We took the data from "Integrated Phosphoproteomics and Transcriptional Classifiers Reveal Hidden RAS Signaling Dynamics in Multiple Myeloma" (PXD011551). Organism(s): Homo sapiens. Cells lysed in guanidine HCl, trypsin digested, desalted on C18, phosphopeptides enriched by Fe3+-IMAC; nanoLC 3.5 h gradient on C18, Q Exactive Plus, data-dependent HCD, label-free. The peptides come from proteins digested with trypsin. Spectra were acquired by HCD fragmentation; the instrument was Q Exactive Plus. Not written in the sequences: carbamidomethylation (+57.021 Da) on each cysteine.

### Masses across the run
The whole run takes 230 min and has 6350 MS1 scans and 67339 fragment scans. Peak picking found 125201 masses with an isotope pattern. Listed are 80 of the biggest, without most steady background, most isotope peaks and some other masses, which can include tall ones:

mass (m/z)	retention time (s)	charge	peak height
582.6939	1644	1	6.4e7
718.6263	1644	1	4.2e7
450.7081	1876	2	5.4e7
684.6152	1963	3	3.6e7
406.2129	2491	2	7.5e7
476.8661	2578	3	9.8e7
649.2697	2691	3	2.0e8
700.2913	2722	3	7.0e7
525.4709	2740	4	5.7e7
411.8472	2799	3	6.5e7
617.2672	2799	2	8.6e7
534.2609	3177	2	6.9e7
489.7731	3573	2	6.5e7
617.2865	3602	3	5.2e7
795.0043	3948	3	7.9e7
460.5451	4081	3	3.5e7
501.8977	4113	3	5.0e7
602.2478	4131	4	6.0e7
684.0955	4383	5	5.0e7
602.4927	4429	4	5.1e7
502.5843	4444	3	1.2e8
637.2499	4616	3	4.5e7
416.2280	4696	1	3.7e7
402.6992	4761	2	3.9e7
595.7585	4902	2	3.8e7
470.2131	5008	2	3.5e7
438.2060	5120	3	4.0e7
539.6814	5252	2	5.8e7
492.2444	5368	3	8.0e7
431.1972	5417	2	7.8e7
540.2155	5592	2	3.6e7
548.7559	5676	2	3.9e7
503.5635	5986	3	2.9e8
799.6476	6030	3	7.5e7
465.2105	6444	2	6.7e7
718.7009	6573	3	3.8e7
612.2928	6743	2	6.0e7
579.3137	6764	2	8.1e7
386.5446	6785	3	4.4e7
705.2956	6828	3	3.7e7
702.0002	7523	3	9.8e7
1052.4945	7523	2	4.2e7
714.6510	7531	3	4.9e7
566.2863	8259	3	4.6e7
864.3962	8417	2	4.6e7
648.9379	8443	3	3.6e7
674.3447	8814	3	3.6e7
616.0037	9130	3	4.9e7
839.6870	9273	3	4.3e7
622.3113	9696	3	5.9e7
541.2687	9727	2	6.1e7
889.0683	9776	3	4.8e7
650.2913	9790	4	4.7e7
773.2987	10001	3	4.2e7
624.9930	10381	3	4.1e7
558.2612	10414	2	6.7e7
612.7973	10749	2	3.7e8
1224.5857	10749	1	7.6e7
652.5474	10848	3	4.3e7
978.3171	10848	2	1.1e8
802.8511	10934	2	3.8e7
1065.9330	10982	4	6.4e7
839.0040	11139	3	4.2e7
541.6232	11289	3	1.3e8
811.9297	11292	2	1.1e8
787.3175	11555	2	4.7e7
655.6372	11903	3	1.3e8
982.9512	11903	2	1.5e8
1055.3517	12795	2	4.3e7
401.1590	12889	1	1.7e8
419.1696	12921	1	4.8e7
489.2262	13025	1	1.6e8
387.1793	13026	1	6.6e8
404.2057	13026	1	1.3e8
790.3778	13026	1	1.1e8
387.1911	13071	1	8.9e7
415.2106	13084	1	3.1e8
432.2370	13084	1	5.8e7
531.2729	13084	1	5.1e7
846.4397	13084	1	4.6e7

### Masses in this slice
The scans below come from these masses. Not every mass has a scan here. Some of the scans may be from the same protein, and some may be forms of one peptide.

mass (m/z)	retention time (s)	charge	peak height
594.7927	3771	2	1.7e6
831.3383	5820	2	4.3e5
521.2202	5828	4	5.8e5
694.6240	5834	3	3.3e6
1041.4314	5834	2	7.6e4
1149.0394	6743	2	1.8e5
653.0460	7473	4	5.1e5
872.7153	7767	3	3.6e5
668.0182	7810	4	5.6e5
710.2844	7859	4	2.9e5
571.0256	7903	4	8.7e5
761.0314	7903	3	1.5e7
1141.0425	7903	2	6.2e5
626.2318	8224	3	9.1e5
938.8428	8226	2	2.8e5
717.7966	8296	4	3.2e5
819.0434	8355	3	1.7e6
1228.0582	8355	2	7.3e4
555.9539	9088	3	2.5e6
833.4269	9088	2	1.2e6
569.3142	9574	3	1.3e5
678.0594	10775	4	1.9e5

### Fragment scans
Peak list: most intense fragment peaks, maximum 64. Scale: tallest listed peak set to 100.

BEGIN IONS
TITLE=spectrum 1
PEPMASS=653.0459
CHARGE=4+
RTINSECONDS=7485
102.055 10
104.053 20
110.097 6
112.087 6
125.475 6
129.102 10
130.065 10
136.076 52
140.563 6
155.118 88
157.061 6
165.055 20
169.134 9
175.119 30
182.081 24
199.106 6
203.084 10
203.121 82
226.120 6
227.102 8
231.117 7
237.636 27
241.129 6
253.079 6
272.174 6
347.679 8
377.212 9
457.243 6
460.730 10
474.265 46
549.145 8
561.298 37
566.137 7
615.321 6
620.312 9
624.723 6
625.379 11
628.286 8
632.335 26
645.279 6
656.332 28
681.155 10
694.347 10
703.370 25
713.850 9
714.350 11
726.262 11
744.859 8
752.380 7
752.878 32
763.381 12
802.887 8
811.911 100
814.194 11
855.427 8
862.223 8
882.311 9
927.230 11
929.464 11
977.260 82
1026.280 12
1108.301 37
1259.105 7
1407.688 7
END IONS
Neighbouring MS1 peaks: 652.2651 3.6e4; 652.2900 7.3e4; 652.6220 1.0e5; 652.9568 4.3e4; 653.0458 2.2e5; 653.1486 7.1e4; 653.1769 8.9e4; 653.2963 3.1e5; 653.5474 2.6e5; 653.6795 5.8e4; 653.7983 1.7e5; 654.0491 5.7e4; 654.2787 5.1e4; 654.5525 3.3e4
Plausible peptides: {"TRS(+79.97)WDSSSPVDRPEPEAASPTTR": 0.70, "T(+79.97)RSWDSSSPVDRPEPEAASPTTR": 0.25}
Protein: Zinc finger C3HC-type protein 1 (ZC3HC1, Q86WB0)
Ions assigned (top candidate): imm E 102.055 | imm R-NH3 112.087 | y(1) 175.119 | y(4) 2+ 237.636 | b(2)-NH3 241.129 | y(3) 377.212 | y(4)-NH3 457.243 | y(4) 474.265 | y(5) 561.298 | b(5)-H3PO4 628.286 | y(6) 632.335 | y(12) 2+ 656.332 | int(PVDRPE) 694.347 | y(7) 703.370 | y(13) 2+ 713.850 | y(13) 2+ 13C 714.350 | b(5) 726.262 | y(14) 2+ 763.381 | y(15) 2+ 811.911 | y(16) 2+ 855.427 | b(7)-H2O 882.311 | y(9) 929.464

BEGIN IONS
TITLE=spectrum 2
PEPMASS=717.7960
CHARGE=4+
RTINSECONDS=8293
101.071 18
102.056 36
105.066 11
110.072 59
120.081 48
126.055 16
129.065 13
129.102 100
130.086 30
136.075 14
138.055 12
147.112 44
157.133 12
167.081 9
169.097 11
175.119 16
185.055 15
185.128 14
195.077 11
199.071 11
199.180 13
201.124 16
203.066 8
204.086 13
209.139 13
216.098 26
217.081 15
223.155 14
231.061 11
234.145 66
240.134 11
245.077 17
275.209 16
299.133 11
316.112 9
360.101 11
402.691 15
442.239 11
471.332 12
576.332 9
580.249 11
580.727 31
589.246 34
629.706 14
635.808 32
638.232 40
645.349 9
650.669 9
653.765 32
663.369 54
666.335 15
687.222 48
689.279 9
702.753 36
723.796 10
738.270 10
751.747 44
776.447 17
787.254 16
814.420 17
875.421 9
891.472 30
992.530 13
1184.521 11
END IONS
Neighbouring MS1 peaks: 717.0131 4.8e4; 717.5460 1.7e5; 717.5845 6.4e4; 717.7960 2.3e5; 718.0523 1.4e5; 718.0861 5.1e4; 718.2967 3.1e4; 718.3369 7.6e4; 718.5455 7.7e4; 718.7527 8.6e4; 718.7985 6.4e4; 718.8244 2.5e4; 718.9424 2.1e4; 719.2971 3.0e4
Plausible peptides: {"GLRDSHS(+79.97)S(+79.97)EEDEASSQTDLSQTISK with an M+1 precursor": 0.75, "GLRDS(+79.97)HSS(+79.97)EEDEASSQTDLSQTISK with an M+1 precursor": 0.10, "GLRDS(+79.97)HS(+79.97)SEEDEASSQTDLSQTISK with an M+1 precursor": 0.10}
Protein: Torsin-1A-interacting protein 1 (TOR1AIP1, Q5JTV8)
Ions assigned (top candidate): imm Q 101.071 | imm E 102.056 | imm H 110.072 | y(1)-H2O 129.102 | y(1)-NH3 130.086 | y(1) 147.112 | int(DS-H2O) 185.055 | int(TD-H2O) 199.071 | int(LS) 201.124 | int(DS) 203.066 | int(SQ) 216.098 | int(TD) 217.081 | y(2) 234.145 | int(ED) 245.077 | int(DEA) 316.112 | b(4) 442.239 | y(5) 576.332 | b(10)-H3PO4 2+ 580.727 | b(10) 2+ 629.706 | b(11)-H3PO4 2+ 638.232 | y(6)-H2O 645.349 | y(6) 663.369 | b(6) 666.335 | b(11) 2+ 687.222 | b(12)-H3PO4 2+ 702.753 | b(13)-H3PO4 2+ 738.270 | b(12) 2+ 751.747 | y(7) 776.447 | b(13) 2+ 787.254 | y(8) 891.472 | y(9) 992.530

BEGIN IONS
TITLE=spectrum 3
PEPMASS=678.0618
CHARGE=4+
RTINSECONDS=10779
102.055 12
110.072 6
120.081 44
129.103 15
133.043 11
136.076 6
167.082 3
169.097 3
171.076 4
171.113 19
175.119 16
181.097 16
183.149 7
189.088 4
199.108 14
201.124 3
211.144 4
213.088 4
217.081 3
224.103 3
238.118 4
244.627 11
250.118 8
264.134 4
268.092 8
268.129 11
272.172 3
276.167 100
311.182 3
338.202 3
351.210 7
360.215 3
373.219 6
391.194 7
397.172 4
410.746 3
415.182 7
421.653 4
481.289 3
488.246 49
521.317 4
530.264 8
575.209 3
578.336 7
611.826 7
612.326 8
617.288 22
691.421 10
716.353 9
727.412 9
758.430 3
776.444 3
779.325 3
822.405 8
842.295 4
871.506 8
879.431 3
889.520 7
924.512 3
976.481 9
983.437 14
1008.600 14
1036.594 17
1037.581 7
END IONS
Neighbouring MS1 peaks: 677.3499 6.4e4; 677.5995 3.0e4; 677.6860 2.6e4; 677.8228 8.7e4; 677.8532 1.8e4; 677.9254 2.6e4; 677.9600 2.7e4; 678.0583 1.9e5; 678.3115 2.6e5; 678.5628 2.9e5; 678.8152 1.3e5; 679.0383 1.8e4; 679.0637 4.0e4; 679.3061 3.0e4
Plausible peptides: {"LGPGRPLPTFPTSECTS(+79.97)DVEPDTR": 0.45, "LGPGRPLPTFPTS(+79.97)ECTSDVEPDTR": 0.20, "LGPGRPLPTFPTSECT(+79.97)SDVEPDTR": 0.20, "LGPGRPLPTFPT(+79.97)SECTSDVEPDTR": 0.10}
Protein: ATP-dependent RNA helicase DDX54 (DDX54, Q8TDD1)
Ions assigned (top candidate): imm E 102.055 | imm F 120.081 | imm C(cam) 133.043 | int(TS-H2O) 171.076 | b(2) 171.113 | y(1) 175.119 | int(PT-H2O) 181.097 | int(PL-CO) 183.149 | int(TS) 189.088 | int(PT) 199.108 | int(PL) 211.144 | int(PD) 213.088 | int(SE) 217.081 | y(4) 2+ 244.627 | y(2) 276.167 | int(PGR) 311.182 | y(3) 391.194 | int(PTSE) 415.182 | b(5) 481.289 | y(4) 488.246 | int(PGRPL) 521.317 | int(PTSEC) 575.209 | b(6) 578.336 | y(5) 617.288 | b(7) 691.421 | y(6) 716.353 | b(9)-H2O 871.506 | b(9) 889.520 | a(10) 1008.600 | b(10) 1036.594

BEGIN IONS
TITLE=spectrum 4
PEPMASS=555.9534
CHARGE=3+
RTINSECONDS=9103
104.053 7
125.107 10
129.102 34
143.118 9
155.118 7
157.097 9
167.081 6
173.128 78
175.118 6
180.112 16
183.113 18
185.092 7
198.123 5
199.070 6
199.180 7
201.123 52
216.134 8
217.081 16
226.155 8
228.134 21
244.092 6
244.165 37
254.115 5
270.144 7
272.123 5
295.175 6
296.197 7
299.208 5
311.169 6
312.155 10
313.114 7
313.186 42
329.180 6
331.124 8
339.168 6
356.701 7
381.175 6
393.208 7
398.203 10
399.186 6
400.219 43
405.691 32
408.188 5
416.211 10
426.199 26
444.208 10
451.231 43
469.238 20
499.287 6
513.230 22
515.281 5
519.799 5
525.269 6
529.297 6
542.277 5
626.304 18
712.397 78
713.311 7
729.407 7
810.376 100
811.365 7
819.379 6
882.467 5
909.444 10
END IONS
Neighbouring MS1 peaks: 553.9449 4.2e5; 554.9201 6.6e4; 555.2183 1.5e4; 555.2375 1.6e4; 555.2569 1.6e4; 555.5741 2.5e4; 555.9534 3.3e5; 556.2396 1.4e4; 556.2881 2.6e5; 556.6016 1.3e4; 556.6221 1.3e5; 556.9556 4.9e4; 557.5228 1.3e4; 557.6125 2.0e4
Plausible peptides: {"LSLSEGGLVPSSKS(+79.97)PK": 0.85}
Protein: Charged multivesicular body protein 7 (CHMP7, Q8WUX9)
Ions assigned: y(1)-H2O 129.102 | y(3)-H3PO4 2+ 157.097 | int(PS-H2O) 167.081 | a(2) 173.128 | b(2)-H2O 183.113 | int(PS) 185.092 | int(SK-H2O) 198.123 | int(SE-H2O) 199.070 | b(2) 201.123 | int(SK) 216.134 | int(SE) 217.081 | y(2)-H2O 226.155 | int(GGL) 228.134 | int(EGG) 244.092 | y(2) 244.165 | int(PSS-H2O) 254.115 | int(PSS) 272.123 | b(3)-H2O 296.197 | y(3)-H3PO4 313.186 | int(SEGG) 331.124 | y(7)-H3PO4 2+ 356.701 | int(PSSK) 400.219 | y(7) 2+ 405.691 | y(11)-H3PO4 2+ 519.799 | y(7)-H3PO4 712.397 | y(7) 810.376 | y(8) 909.444

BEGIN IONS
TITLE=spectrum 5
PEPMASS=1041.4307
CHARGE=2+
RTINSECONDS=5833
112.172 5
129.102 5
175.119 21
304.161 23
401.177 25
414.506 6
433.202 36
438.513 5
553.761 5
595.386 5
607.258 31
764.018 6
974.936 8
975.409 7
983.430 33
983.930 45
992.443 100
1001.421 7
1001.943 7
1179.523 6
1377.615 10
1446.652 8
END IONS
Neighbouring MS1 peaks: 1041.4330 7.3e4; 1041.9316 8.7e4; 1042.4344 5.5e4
Plausible peptides: {"ERDHS(+79.97)PTPSVFNSDEER": 0.85}
Protein: Pre-mRNA 3'-end-processing factor FIP1 (FIP1L1, Q6UN15)
Ions assigned: y(1) 175.119 | y(2) 304.161 | b(3) 401.177 | y(3) 433.202 | b(5)-H3PO4 607.258 | p-H3PO4 2+ 992.443 | y(10) 1179.523 | y(12) 1377.615 | y(13)-H3PO4 1446.652

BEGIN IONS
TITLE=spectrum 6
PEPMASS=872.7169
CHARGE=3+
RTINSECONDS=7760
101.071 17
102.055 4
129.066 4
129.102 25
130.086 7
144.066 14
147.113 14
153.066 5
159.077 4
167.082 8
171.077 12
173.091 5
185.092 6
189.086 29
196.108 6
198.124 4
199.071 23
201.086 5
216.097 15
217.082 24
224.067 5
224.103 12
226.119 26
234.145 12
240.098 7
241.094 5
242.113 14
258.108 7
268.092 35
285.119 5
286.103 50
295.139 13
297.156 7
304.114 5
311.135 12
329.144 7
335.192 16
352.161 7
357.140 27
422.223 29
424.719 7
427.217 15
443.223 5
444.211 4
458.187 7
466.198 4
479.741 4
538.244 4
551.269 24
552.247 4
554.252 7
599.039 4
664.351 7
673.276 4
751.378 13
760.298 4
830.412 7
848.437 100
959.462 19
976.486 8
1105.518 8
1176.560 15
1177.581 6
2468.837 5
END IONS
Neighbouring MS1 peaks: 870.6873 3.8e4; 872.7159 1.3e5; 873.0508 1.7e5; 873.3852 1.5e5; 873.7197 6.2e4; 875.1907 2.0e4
Plausible peptides: {"DTSATSQSVNGS(+79.97)PQAEQPSLESTSK": 0.70, "DTSATSQS(+79.97)VNGSPQAEQPSLESTSK": 0.10, "DTSATS(+79.97)QSVNGSPQAEQPSLESTSK": 0.10}
Protein: Zinc finger C3HC-type protein 1 (ZC3HC1, Q86WB0)
Ions assigned (top candidate): imm Q 101.071 | imm E 102.055 | y(1)-H2O 129.102 | y(1)-NH3 130.086 | y(1) 147.113 | int(SA) 159.077 | int(PS-H2O) 167.082 | int(AT) 173.091 | int(PS) 185.092 | a(2) 189.086 | int(PQ-CO) 198.124 | b(2)-H2O 199.071 | int(AE) 201.086 | int(SQ) 216.097 | b(2) 217.082 | int(PQ) 226.119 | y(2) 234.145 | int(EQ-H2O) 240.098 | int(EQ) 258.108 | b(3)-H2O 286.103 | int(PQA) 297.156 | b(3) 304.114 | int(QAE-H2O) 311.135 | int(QAE) 329.144 | y(3) 335.192 | b(4)-H2O 357.140 | y(4) 422.223 | y(8) 2+ 424.719 | int(PSLE) 427.217 | b(5)-H2O 458.187 | y(9)-H2O 2+ 479.741 | y(5) 551.269 | int(PQAEQ) 554.252 | y(6) 664.351 | b(7)-H2O 673.276 | y(7) 751.378 | b(8)-H2O 760.298 | y(8)-H2O 830.412 | y(8) 848.437 | y(9)-NH3 959.462 | y(9) 976.486 | y(10) 1105.518 | y(11) 1176.560

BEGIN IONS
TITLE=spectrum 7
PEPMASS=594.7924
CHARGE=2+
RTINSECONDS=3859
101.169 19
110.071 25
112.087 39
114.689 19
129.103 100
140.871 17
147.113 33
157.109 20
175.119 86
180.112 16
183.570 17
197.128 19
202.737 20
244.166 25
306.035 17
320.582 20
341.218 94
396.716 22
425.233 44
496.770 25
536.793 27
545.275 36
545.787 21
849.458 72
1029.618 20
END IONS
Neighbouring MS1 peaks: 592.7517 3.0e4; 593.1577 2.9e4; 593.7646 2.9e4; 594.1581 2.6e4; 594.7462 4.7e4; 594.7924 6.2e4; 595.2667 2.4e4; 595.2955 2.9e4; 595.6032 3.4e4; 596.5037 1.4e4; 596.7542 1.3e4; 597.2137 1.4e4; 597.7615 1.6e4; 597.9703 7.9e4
Plausible peptides: none found

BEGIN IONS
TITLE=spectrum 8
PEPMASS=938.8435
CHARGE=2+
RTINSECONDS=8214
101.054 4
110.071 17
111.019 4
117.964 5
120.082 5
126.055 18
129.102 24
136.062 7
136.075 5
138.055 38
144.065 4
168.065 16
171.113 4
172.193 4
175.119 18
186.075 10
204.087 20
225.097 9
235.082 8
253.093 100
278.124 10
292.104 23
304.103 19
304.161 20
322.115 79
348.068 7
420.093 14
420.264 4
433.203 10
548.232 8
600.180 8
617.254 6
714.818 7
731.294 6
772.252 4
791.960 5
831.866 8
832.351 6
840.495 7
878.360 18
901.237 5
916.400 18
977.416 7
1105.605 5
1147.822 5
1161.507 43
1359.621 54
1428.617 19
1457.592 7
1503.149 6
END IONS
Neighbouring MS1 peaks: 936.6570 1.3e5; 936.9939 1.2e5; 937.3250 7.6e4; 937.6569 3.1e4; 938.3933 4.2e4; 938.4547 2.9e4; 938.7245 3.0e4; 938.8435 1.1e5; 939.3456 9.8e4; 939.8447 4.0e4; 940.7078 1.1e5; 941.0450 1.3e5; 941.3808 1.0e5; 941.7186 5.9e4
Against scan 5, the neutral mass is about 205.17 Da lighter. Recurring here: scan 5's y(1), y(2) and y(3).
Plausible peptides: {"DHS(+79.97)PTPSVFNS(+79.97)DEER": 0.99}
Protein: Pre-mRNA 3'-end-processing factor FIP1 (FIP1L1, Q6UN15)
Ions assigned: imm H 110.071 | imm F 120.082 | y(1) 175.119 | a(2) 225.097 | b(2)-H2O 235.082 | b(2) 253.093 | y(2) 304.161 | b(3)-H3PO4 322.115 | b(3) 420.093 | y(3) 433.203 | y(4) 548.232 | b(5)-H2O 600.180 | y(5)-H3PO4 617.254 | y(6)-H3PO4 731.294 | y(7)-H3PO4 878.360 | y(10)-H3PO4 1161.507 | y(12)-H3PO4 1359.621 | y(12) 1457.592

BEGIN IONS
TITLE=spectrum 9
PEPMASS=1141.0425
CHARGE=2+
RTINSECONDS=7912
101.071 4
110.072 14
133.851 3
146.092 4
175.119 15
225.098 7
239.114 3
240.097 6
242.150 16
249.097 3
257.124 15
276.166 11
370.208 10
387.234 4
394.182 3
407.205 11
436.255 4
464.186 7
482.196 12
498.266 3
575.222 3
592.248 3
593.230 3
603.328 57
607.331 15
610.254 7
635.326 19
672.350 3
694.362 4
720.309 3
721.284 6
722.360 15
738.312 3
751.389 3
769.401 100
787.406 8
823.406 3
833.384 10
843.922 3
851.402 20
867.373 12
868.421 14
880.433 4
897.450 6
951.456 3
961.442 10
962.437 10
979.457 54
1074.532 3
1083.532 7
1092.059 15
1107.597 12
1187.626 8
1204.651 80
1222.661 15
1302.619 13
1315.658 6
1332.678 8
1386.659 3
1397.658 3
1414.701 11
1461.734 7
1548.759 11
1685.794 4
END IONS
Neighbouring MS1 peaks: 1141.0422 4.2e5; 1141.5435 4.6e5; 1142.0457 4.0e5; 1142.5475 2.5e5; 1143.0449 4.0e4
Plausible peptides: {"LQQQHSEQPPLQPS(+79.97)PVMTR": 0.99}
Protein: Torsin-1A-interacting protein 1 (TOR1AIP1, Q5JTV8)
Ions assigned: imm Q 101.071 | imm H 110.072 | y(1) 175.119 | int(HS) 225.098 | b(2) 242.150 | int(QQ) 257.124 | y(2) 276.166 | b(3) 370.208 | int(QQH) 394.182 | y(3) 407.205 | int(QPPL) 436.255 | int(QHSE) 482.196 | b(4) 498.266 | y(5) 603.328 | a(5) 607.331 | b(5) 635.326 | y(6)-H3PO4 672.350 | a(6) 694.362 | b(6) 722.360 | y(7)-H3PO4 769.401 | a(7) 823.406 | b(7)-H2O 833.384 | b(7) 851.402 | y(7) 867.373 | y(8)-H3PO4 897.450 | a(8) 951.456 | b(8)-H2O 961.442 | b(8)-NH3 962.437 | b(8) 979.457 | p-H3PO4 2+ 1092.059 | y(10)-H3PO4 1107.597 | y(11)-H3PO4 1204.651 | y(11) 1302.619 | b(12)-NH3 1397.658 | b(12) 1414.701 | y(13)-H3PO4 1461.734 | y(14)-H3PO4 1548.759

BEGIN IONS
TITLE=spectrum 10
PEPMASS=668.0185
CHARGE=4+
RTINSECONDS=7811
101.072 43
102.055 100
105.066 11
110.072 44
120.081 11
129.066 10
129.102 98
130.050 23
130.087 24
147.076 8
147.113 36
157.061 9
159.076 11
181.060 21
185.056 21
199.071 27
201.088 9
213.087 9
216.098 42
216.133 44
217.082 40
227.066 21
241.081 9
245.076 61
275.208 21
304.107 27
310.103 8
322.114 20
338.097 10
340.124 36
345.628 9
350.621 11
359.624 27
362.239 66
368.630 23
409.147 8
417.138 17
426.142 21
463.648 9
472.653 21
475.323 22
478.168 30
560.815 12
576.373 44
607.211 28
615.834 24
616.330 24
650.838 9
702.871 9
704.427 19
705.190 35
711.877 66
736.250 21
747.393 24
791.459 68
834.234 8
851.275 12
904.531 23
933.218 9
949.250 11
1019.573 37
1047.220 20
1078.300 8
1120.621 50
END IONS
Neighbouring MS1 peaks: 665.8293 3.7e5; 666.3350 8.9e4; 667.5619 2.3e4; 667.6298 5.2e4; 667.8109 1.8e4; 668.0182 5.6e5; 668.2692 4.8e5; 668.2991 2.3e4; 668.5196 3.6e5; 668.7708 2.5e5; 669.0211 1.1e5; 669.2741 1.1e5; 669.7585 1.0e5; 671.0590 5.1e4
Plausible peptides: {"DS(+79.97)HSS(+79.97)EEDEASSQTDLSQTISKK": 0.50, "DSHS(+79.97)S(+79.97)EEDEASSQTDLSQTISKK": 0.35, "DS(+79.97)HS(+79.97)SEEDEASSQTDLSQTISKK": 0.10}
Protein: Torsin-1A-interacting protein 1 (TOR1AIP1, Q5JTV8)
Ions assigned (top candidate): imm Q 101.072 | imm E 102.055 | imm H 110.072 | y(1)-H2O 129.102 | y(1)-NH3 130.087 | y(1) 147.113 | int(AS) 159.076 | b(2)-H3PO4 185.056 | int(TD-H2O) 199.071 | int(EA) 201.088 | int(SQ) 216.098 | int(SK) 216.133 | int(TD) 217.082 | int(ED-H2O) 227.066 | int(ED) 245.076 | y(2) 275.208 | b(3)-H3PO4 322.114 | y(3) 362.239 | b(4)-H3PO4 409.147 | y(4) 475.323 | y(10) 2+ 560.815 | y(5) 576.373 | y(11)-H2O 2+ 615.834 | y(11)-NH3 2+ 616.330 | y(13)-H2O 2+ 702.871 | y(6) 704.427 | b(6)-H3PO4 705.190 | y(13) 2+ 711.877 | y(14) 2+ 747.393 | y(7) 791.459 | b(7)-H3PO4 834.234 | b(8)-H3PO4 949.250 | y(9) 1019.573 | b(9)-H3PO4 1078.300 | y(10) 1120.621

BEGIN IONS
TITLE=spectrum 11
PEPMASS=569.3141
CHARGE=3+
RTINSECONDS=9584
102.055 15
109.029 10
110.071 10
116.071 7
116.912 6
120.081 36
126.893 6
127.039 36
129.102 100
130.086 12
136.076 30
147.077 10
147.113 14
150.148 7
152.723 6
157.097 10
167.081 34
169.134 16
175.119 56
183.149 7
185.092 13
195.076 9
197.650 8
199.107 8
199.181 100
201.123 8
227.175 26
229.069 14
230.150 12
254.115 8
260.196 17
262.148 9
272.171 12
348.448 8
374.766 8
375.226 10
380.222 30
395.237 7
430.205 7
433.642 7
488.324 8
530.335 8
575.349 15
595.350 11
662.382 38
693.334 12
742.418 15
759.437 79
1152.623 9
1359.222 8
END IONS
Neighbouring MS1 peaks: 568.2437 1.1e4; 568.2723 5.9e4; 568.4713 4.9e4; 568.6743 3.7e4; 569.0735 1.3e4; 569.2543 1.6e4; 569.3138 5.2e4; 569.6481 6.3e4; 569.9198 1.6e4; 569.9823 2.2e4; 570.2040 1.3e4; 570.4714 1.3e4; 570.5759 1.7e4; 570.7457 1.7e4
Plausible peptides: {"IITKNS(+79.97)PLPSSIISR": 0.95}
Protein: Fanconi anemia group J protein (BRIP1, Q9BX63)
Ions assigned: int(PS-CO) 157.097 | int(PS-H2O) 167.081 | y(1) 175.119 | int(PS) 185.092 | a(2) 199.181 | int(SI) 201.123 | b(2) 227.175 | int(TK) 230.150 | y(2) 262.148 | y(7) 2+ 380.222 | y(4) 488.324 | y(5) 575.349 | y(6) 662.382 | y(7) 759.437 | y(11)-H3PO4 1152.623

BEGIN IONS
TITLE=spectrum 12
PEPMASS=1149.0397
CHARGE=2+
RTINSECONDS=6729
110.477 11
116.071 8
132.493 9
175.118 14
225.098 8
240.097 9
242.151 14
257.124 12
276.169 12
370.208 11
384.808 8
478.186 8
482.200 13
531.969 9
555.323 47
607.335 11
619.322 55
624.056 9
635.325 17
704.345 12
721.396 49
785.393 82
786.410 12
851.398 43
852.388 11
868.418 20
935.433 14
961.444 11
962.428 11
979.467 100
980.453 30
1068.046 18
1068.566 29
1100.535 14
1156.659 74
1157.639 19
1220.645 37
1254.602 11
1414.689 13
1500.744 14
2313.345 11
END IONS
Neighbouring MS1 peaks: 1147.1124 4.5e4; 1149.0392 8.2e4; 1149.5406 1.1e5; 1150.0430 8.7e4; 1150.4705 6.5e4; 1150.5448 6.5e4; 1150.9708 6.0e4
Relative to scan 9, the neutral mass is about 15.99 Da heavier. The peaks in common include that scan's b(2), b(3), b(5), b(7), y(1) and y(2). Moved by the same mass: that scan's y(5) to 619.322.
Plausible peptides: {"LQQQHSEQPPLQPS(+79.97)PVM(+15.99)TR": 0.99}
Protein: Torsin-1A-interacting protein 1 (TOR1AIP1, Q5JTV8)
Ions assigned: y(1) 175.118 | int(HS) 225.098 | b(2) 242.151 | int(QQ) 257.124 | y(2) 276.169 | b(3) 370.208 | int(QHSE) 482.200 | y(5)-CH4SO 555.323 | y(5) 619.322 | b(5) 635.325 | b(6)-H2O 704.345 | y(7)-H3PO4 785.393 | b(7) 851.398 | b(8)-H2O 961.444 | b(8)-NH3 962.428 | y(11)-H3PO4 1220.645

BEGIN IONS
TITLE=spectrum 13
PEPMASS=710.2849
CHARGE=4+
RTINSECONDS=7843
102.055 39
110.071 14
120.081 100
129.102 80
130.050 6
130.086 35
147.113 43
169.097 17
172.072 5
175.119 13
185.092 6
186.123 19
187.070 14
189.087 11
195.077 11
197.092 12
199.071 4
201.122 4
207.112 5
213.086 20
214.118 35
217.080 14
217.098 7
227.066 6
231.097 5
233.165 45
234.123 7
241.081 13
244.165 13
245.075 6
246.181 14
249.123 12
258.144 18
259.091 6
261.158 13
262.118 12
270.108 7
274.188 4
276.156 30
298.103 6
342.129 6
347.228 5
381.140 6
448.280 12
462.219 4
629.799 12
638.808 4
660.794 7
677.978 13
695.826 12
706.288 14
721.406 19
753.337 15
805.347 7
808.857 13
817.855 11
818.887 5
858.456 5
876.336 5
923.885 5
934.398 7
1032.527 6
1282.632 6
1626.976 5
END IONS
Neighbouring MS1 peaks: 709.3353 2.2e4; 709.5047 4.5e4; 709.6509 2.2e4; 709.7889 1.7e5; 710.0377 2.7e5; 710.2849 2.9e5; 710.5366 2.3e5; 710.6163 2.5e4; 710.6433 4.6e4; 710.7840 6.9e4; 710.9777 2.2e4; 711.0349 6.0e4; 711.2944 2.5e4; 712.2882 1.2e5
Plausible peptides: {"VNFS(+79.97)EEGETEEDDQDSSHSSVTTVK with an M+2 precursor": 0.45, "VNFSEEGET(+79.97)EEDDQDSSHSSVTTVK with an M+2 precursor": 0.40}
Protein: Torsin-1A-interacting protein 1 (TOR1AIP1, Q5JTV8)
Ions assigned (top candidate): imm E 102.055 | imm H 110.071 | imm F 120.081 | y(1)-H2O 129.102 | y(1)-NH3 130.086 | y(1) 147.113 | a(2) 186.123 | int(EG) 187.070 | b(2)-NH3 197.092 | int(VT) 201.122 | int(ET-H2O) 213.086 | b(2) 214.118 | int(ED-CO) 217.080 | int(ED-H2O) 227.066 | int(ET) 231.097 | int(NF-CO) 234.123 | int(EE-H2O) 241.081 | int(ED) 245.075 | y(2) 246.181 | int(EE) 259.091 | int(NF) 262.118 | y(3) 347.228 | y(4) 448.280 | y(12)-NH3 2+ 629.799 | y(13) 2+ 695.826 | y(7) 721.406 | y(14) 2+ 753.337 | y(15)-H2O 2+ 808.857 | y(15) 2+ 817.855 | y(8) 858.456 | y(17)-H2O 2+ 923.885 | y(10) 1032.527

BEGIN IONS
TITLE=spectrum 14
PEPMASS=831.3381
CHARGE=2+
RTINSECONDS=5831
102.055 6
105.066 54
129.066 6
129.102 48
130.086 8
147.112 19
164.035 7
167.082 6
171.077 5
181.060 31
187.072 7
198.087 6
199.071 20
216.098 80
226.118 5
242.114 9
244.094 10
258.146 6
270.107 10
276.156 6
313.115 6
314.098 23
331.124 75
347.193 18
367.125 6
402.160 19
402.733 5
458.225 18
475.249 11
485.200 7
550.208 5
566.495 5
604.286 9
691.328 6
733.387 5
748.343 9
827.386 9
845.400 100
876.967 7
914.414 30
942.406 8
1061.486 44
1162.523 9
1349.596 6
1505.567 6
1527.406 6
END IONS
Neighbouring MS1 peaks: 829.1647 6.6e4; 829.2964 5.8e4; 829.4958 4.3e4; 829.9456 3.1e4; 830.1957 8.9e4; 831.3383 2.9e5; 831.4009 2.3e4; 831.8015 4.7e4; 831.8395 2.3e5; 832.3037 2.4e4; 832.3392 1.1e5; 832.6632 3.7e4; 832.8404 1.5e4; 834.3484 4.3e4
Plausible peptides: {"SQDATFS(+79.97)PGSEQAEK": 0.99}
Protein: Zinc finger C3HC-type protein 1 (ZC3HC1, Q86WB0)
Ions assigned: imm E 102.055 | y(1)-H2O 129.102 | y(1)-NH3 130.086 | y(1) 147.112 | int(DA) 187.072 | b(2)-H2O 198.087 | b(2)-NH3 199.071 | b(2) 216.098 | int(PGS) 242.114 | int(QD) 244.094 | y(2)-H2O 258.146 | y(2) 276.156 | b(3)-H2O 313.115 | b(3)-NH3 314.098 | b(3) 331.124 | y(3) 347.193 | b(4) 402.160 | y(4)-NH3 458.225 | y(4) 475.249 | b(5)-H2O 485.200 | y(5) 604.286 | y(6) 691.328 | y(7) 748.343 | y(8)-H2O 827.386 | y(8) 845.400 | y(9)-H3PO4 914.414 | y(10)-H3PO4 1061.486 | y(11)-H3PO4 1162.523

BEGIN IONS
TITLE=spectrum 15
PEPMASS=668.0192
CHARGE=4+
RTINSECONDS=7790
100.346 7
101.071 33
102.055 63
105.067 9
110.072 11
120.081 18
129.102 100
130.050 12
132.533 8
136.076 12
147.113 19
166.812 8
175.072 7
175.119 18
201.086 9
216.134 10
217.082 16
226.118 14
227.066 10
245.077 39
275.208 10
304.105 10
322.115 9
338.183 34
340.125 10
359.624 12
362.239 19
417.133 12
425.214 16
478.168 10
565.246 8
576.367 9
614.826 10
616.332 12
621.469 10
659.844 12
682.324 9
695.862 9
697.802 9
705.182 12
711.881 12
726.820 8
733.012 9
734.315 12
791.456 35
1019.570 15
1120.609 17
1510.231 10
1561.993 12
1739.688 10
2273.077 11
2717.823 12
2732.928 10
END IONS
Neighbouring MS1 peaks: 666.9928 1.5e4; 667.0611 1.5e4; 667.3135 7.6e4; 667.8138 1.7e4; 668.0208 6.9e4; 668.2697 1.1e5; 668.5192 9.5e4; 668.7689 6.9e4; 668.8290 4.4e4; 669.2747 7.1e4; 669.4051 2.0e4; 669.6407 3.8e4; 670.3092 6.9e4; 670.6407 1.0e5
Plausible peptides: {"DSHS(+79.97)S(+79.97)EEDEASSQTDLSQTISKK": 0.60, "DS(+79.97)HS(+79.97)SEEDEASSQTDLSQTISKK": 0.10, "DS(+79.97)HSS(+79.97)EEDEASSQTDLSQTISKK": 0.10}
Protein: Torsin-1A-interacting protein 1 (TOR1AIP1, Q5JTV8), if the peptide is right
Ions assigned (top candidate): imm Q 101.071 | imm E 102.055 | imm H 110.072 | y(1)-H2O 129.102 | y(1) 147.113 | a(2) 175.072 | y(2) 275.208 | b(3)-H2O 322.115 | b(3) 340.125 | y(3) 362.239 | y(5) 576.367 | y(11)-NH3 2+ 616.332 | y(12)-NH3 2+ 659.844 | b(6)-H3PO4 705.182 | y(13) 2+ 711.881 | y(7) 791.456 | y(9) 1019.570 | y(10) 1120.609

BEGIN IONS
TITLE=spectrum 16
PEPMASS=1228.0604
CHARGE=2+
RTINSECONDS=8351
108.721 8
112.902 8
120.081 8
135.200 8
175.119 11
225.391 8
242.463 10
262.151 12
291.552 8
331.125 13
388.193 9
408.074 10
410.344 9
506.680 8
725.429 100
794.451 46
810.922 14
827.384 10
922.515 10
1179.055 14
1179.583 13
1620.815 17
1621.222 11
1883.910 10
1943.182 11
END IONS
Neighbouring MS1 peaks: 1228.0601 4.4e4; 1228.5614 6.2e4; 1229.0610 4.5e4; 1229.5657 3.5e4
Plausible peptides: {"SQDATFSPGSEQAEKS(+79.97)PGPIVSR": 0.90}
Protein: Zinc finger C3HC-type protein 1 (ZC3HC1, Q86WB0)
Ions assigned: imm F 120.081 | y(1) 175.119 | y(2) 262.151 | b(3) 331.125 | y(7) 725.429 | y(8)-H3PO4 794.451 | y(16)-H3PO4 2+ 810.922 | p-H3PO4 2+ 1179.055 | y(16)-H3PO4 1620.815

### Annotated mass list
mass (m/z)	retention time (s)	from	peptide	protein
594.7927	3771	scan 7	unknown	-
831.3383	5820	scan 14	SQDATFS(+79.97)PGSEQAEK	ZC3HC1
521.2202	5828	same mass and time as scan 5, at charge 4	ERDHS(+79.97)PTPSVFNSDEER	FIP1L1
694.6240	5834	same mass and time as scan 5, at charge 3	ERDHS(+79.97)PTPSVFNSDEER	FIP1L1
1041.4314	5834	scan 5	ERDHS(+79.97)PTPSVFNSDEER	FIP1L1
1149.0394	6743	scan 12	LQQQHSEQPPLQPS(+79.97)PVM(+15.99)TR	TOR1AIP1
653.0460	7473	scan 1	TRS(+79.97)WDSSSPVDRPEPEAASPTTR (site uncertain)	ZC3HC1
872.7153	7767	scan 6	DTSATSQSVNGS(+79.97)PQAEQPSLESTSK (site uncertain)	ZC3HC1
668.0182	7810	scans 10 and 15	DSHS(+79.97)S(+79.97)EEDEASSQTDLSQTISKK (uncertain)	TOR1AIP1, if the peptide is right
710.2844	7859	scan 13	VNFS(+79.97)EEGETEEDDQDSSHSSVTTVK with an M+2 precursor (site uncertain)	TOR1AIP1
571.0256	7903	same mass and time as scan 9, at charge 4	LQQQHSEQPPLQPS(+79.97)PVMTR	TOR1AIP1
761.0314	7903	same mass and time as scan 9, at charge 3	LQQQHSEQPPLQPS(+79.97)PVMTR	TOR1AIP1
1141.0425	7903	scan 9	LQQQHSEQPPLQPS(+79.97)PVMTR	TOR1AIP1
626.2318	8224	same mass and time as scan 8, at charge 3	DHS(+79.97)PTPSVFNS(+79.97)DEER	FIP1L1
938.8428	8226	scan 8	DHS(+79.97)PTPSVFNS(+79.97)DEER	FIP1L1
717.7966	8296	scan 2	GLRDSHS(+79.97)S(+79.97)EEDEASSQTDLSQTISK with an M+1 precursor (site uncertain)	TOR1AIP1
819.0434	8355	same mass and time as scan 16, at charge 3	SQDATFSPGSEQAEKS(+79.97)PGPIVSR	ZC3HC1
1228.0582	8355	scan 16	SQDATFSPGSEQAEKS(+79.97)PGPIVSR	ZC3HC1
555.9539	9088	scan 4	LSLSEGGLVPSSKS(+79.97)PK	CHMP7
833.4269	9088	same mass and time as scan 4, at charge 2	LSLSEGGLVPSSKS(+79.97)PK	CHMP7
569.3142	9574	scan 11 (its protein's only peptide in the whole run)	IITKNS(+79.97)PLPSSIISR	BRIP1 (rests on one peptide)
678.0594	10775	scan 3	LGPGRPLPTFPTSECTS(+79.97)DVEPDTR (site uncertain)	DDX54

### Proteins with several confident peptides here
- Scans 1, 6, 14 and 16: 4 peptides of Zinc finger C3HC-type protein 1 (ZC3HC1, Q86WB0). These scans cover residues 51-75 and 329-374 of its 502 residues.
- Scans 2, 9, 10, 12 and 13: 4 peptides of Torsin-1A-interacting protein 1 (TOR1AIP1, Q5JTV8). These scans cover residues 130-148, 150-175 and 212-236 of its 583 residues. Scan 15 may belong here too.
- Scans 5 and 8: 2 peptides of Pre-mRNA 3'-end-processing factor FIP1 (FIP1L1, Q6UN15). These scans cover residues 488-504 of its 594 residues.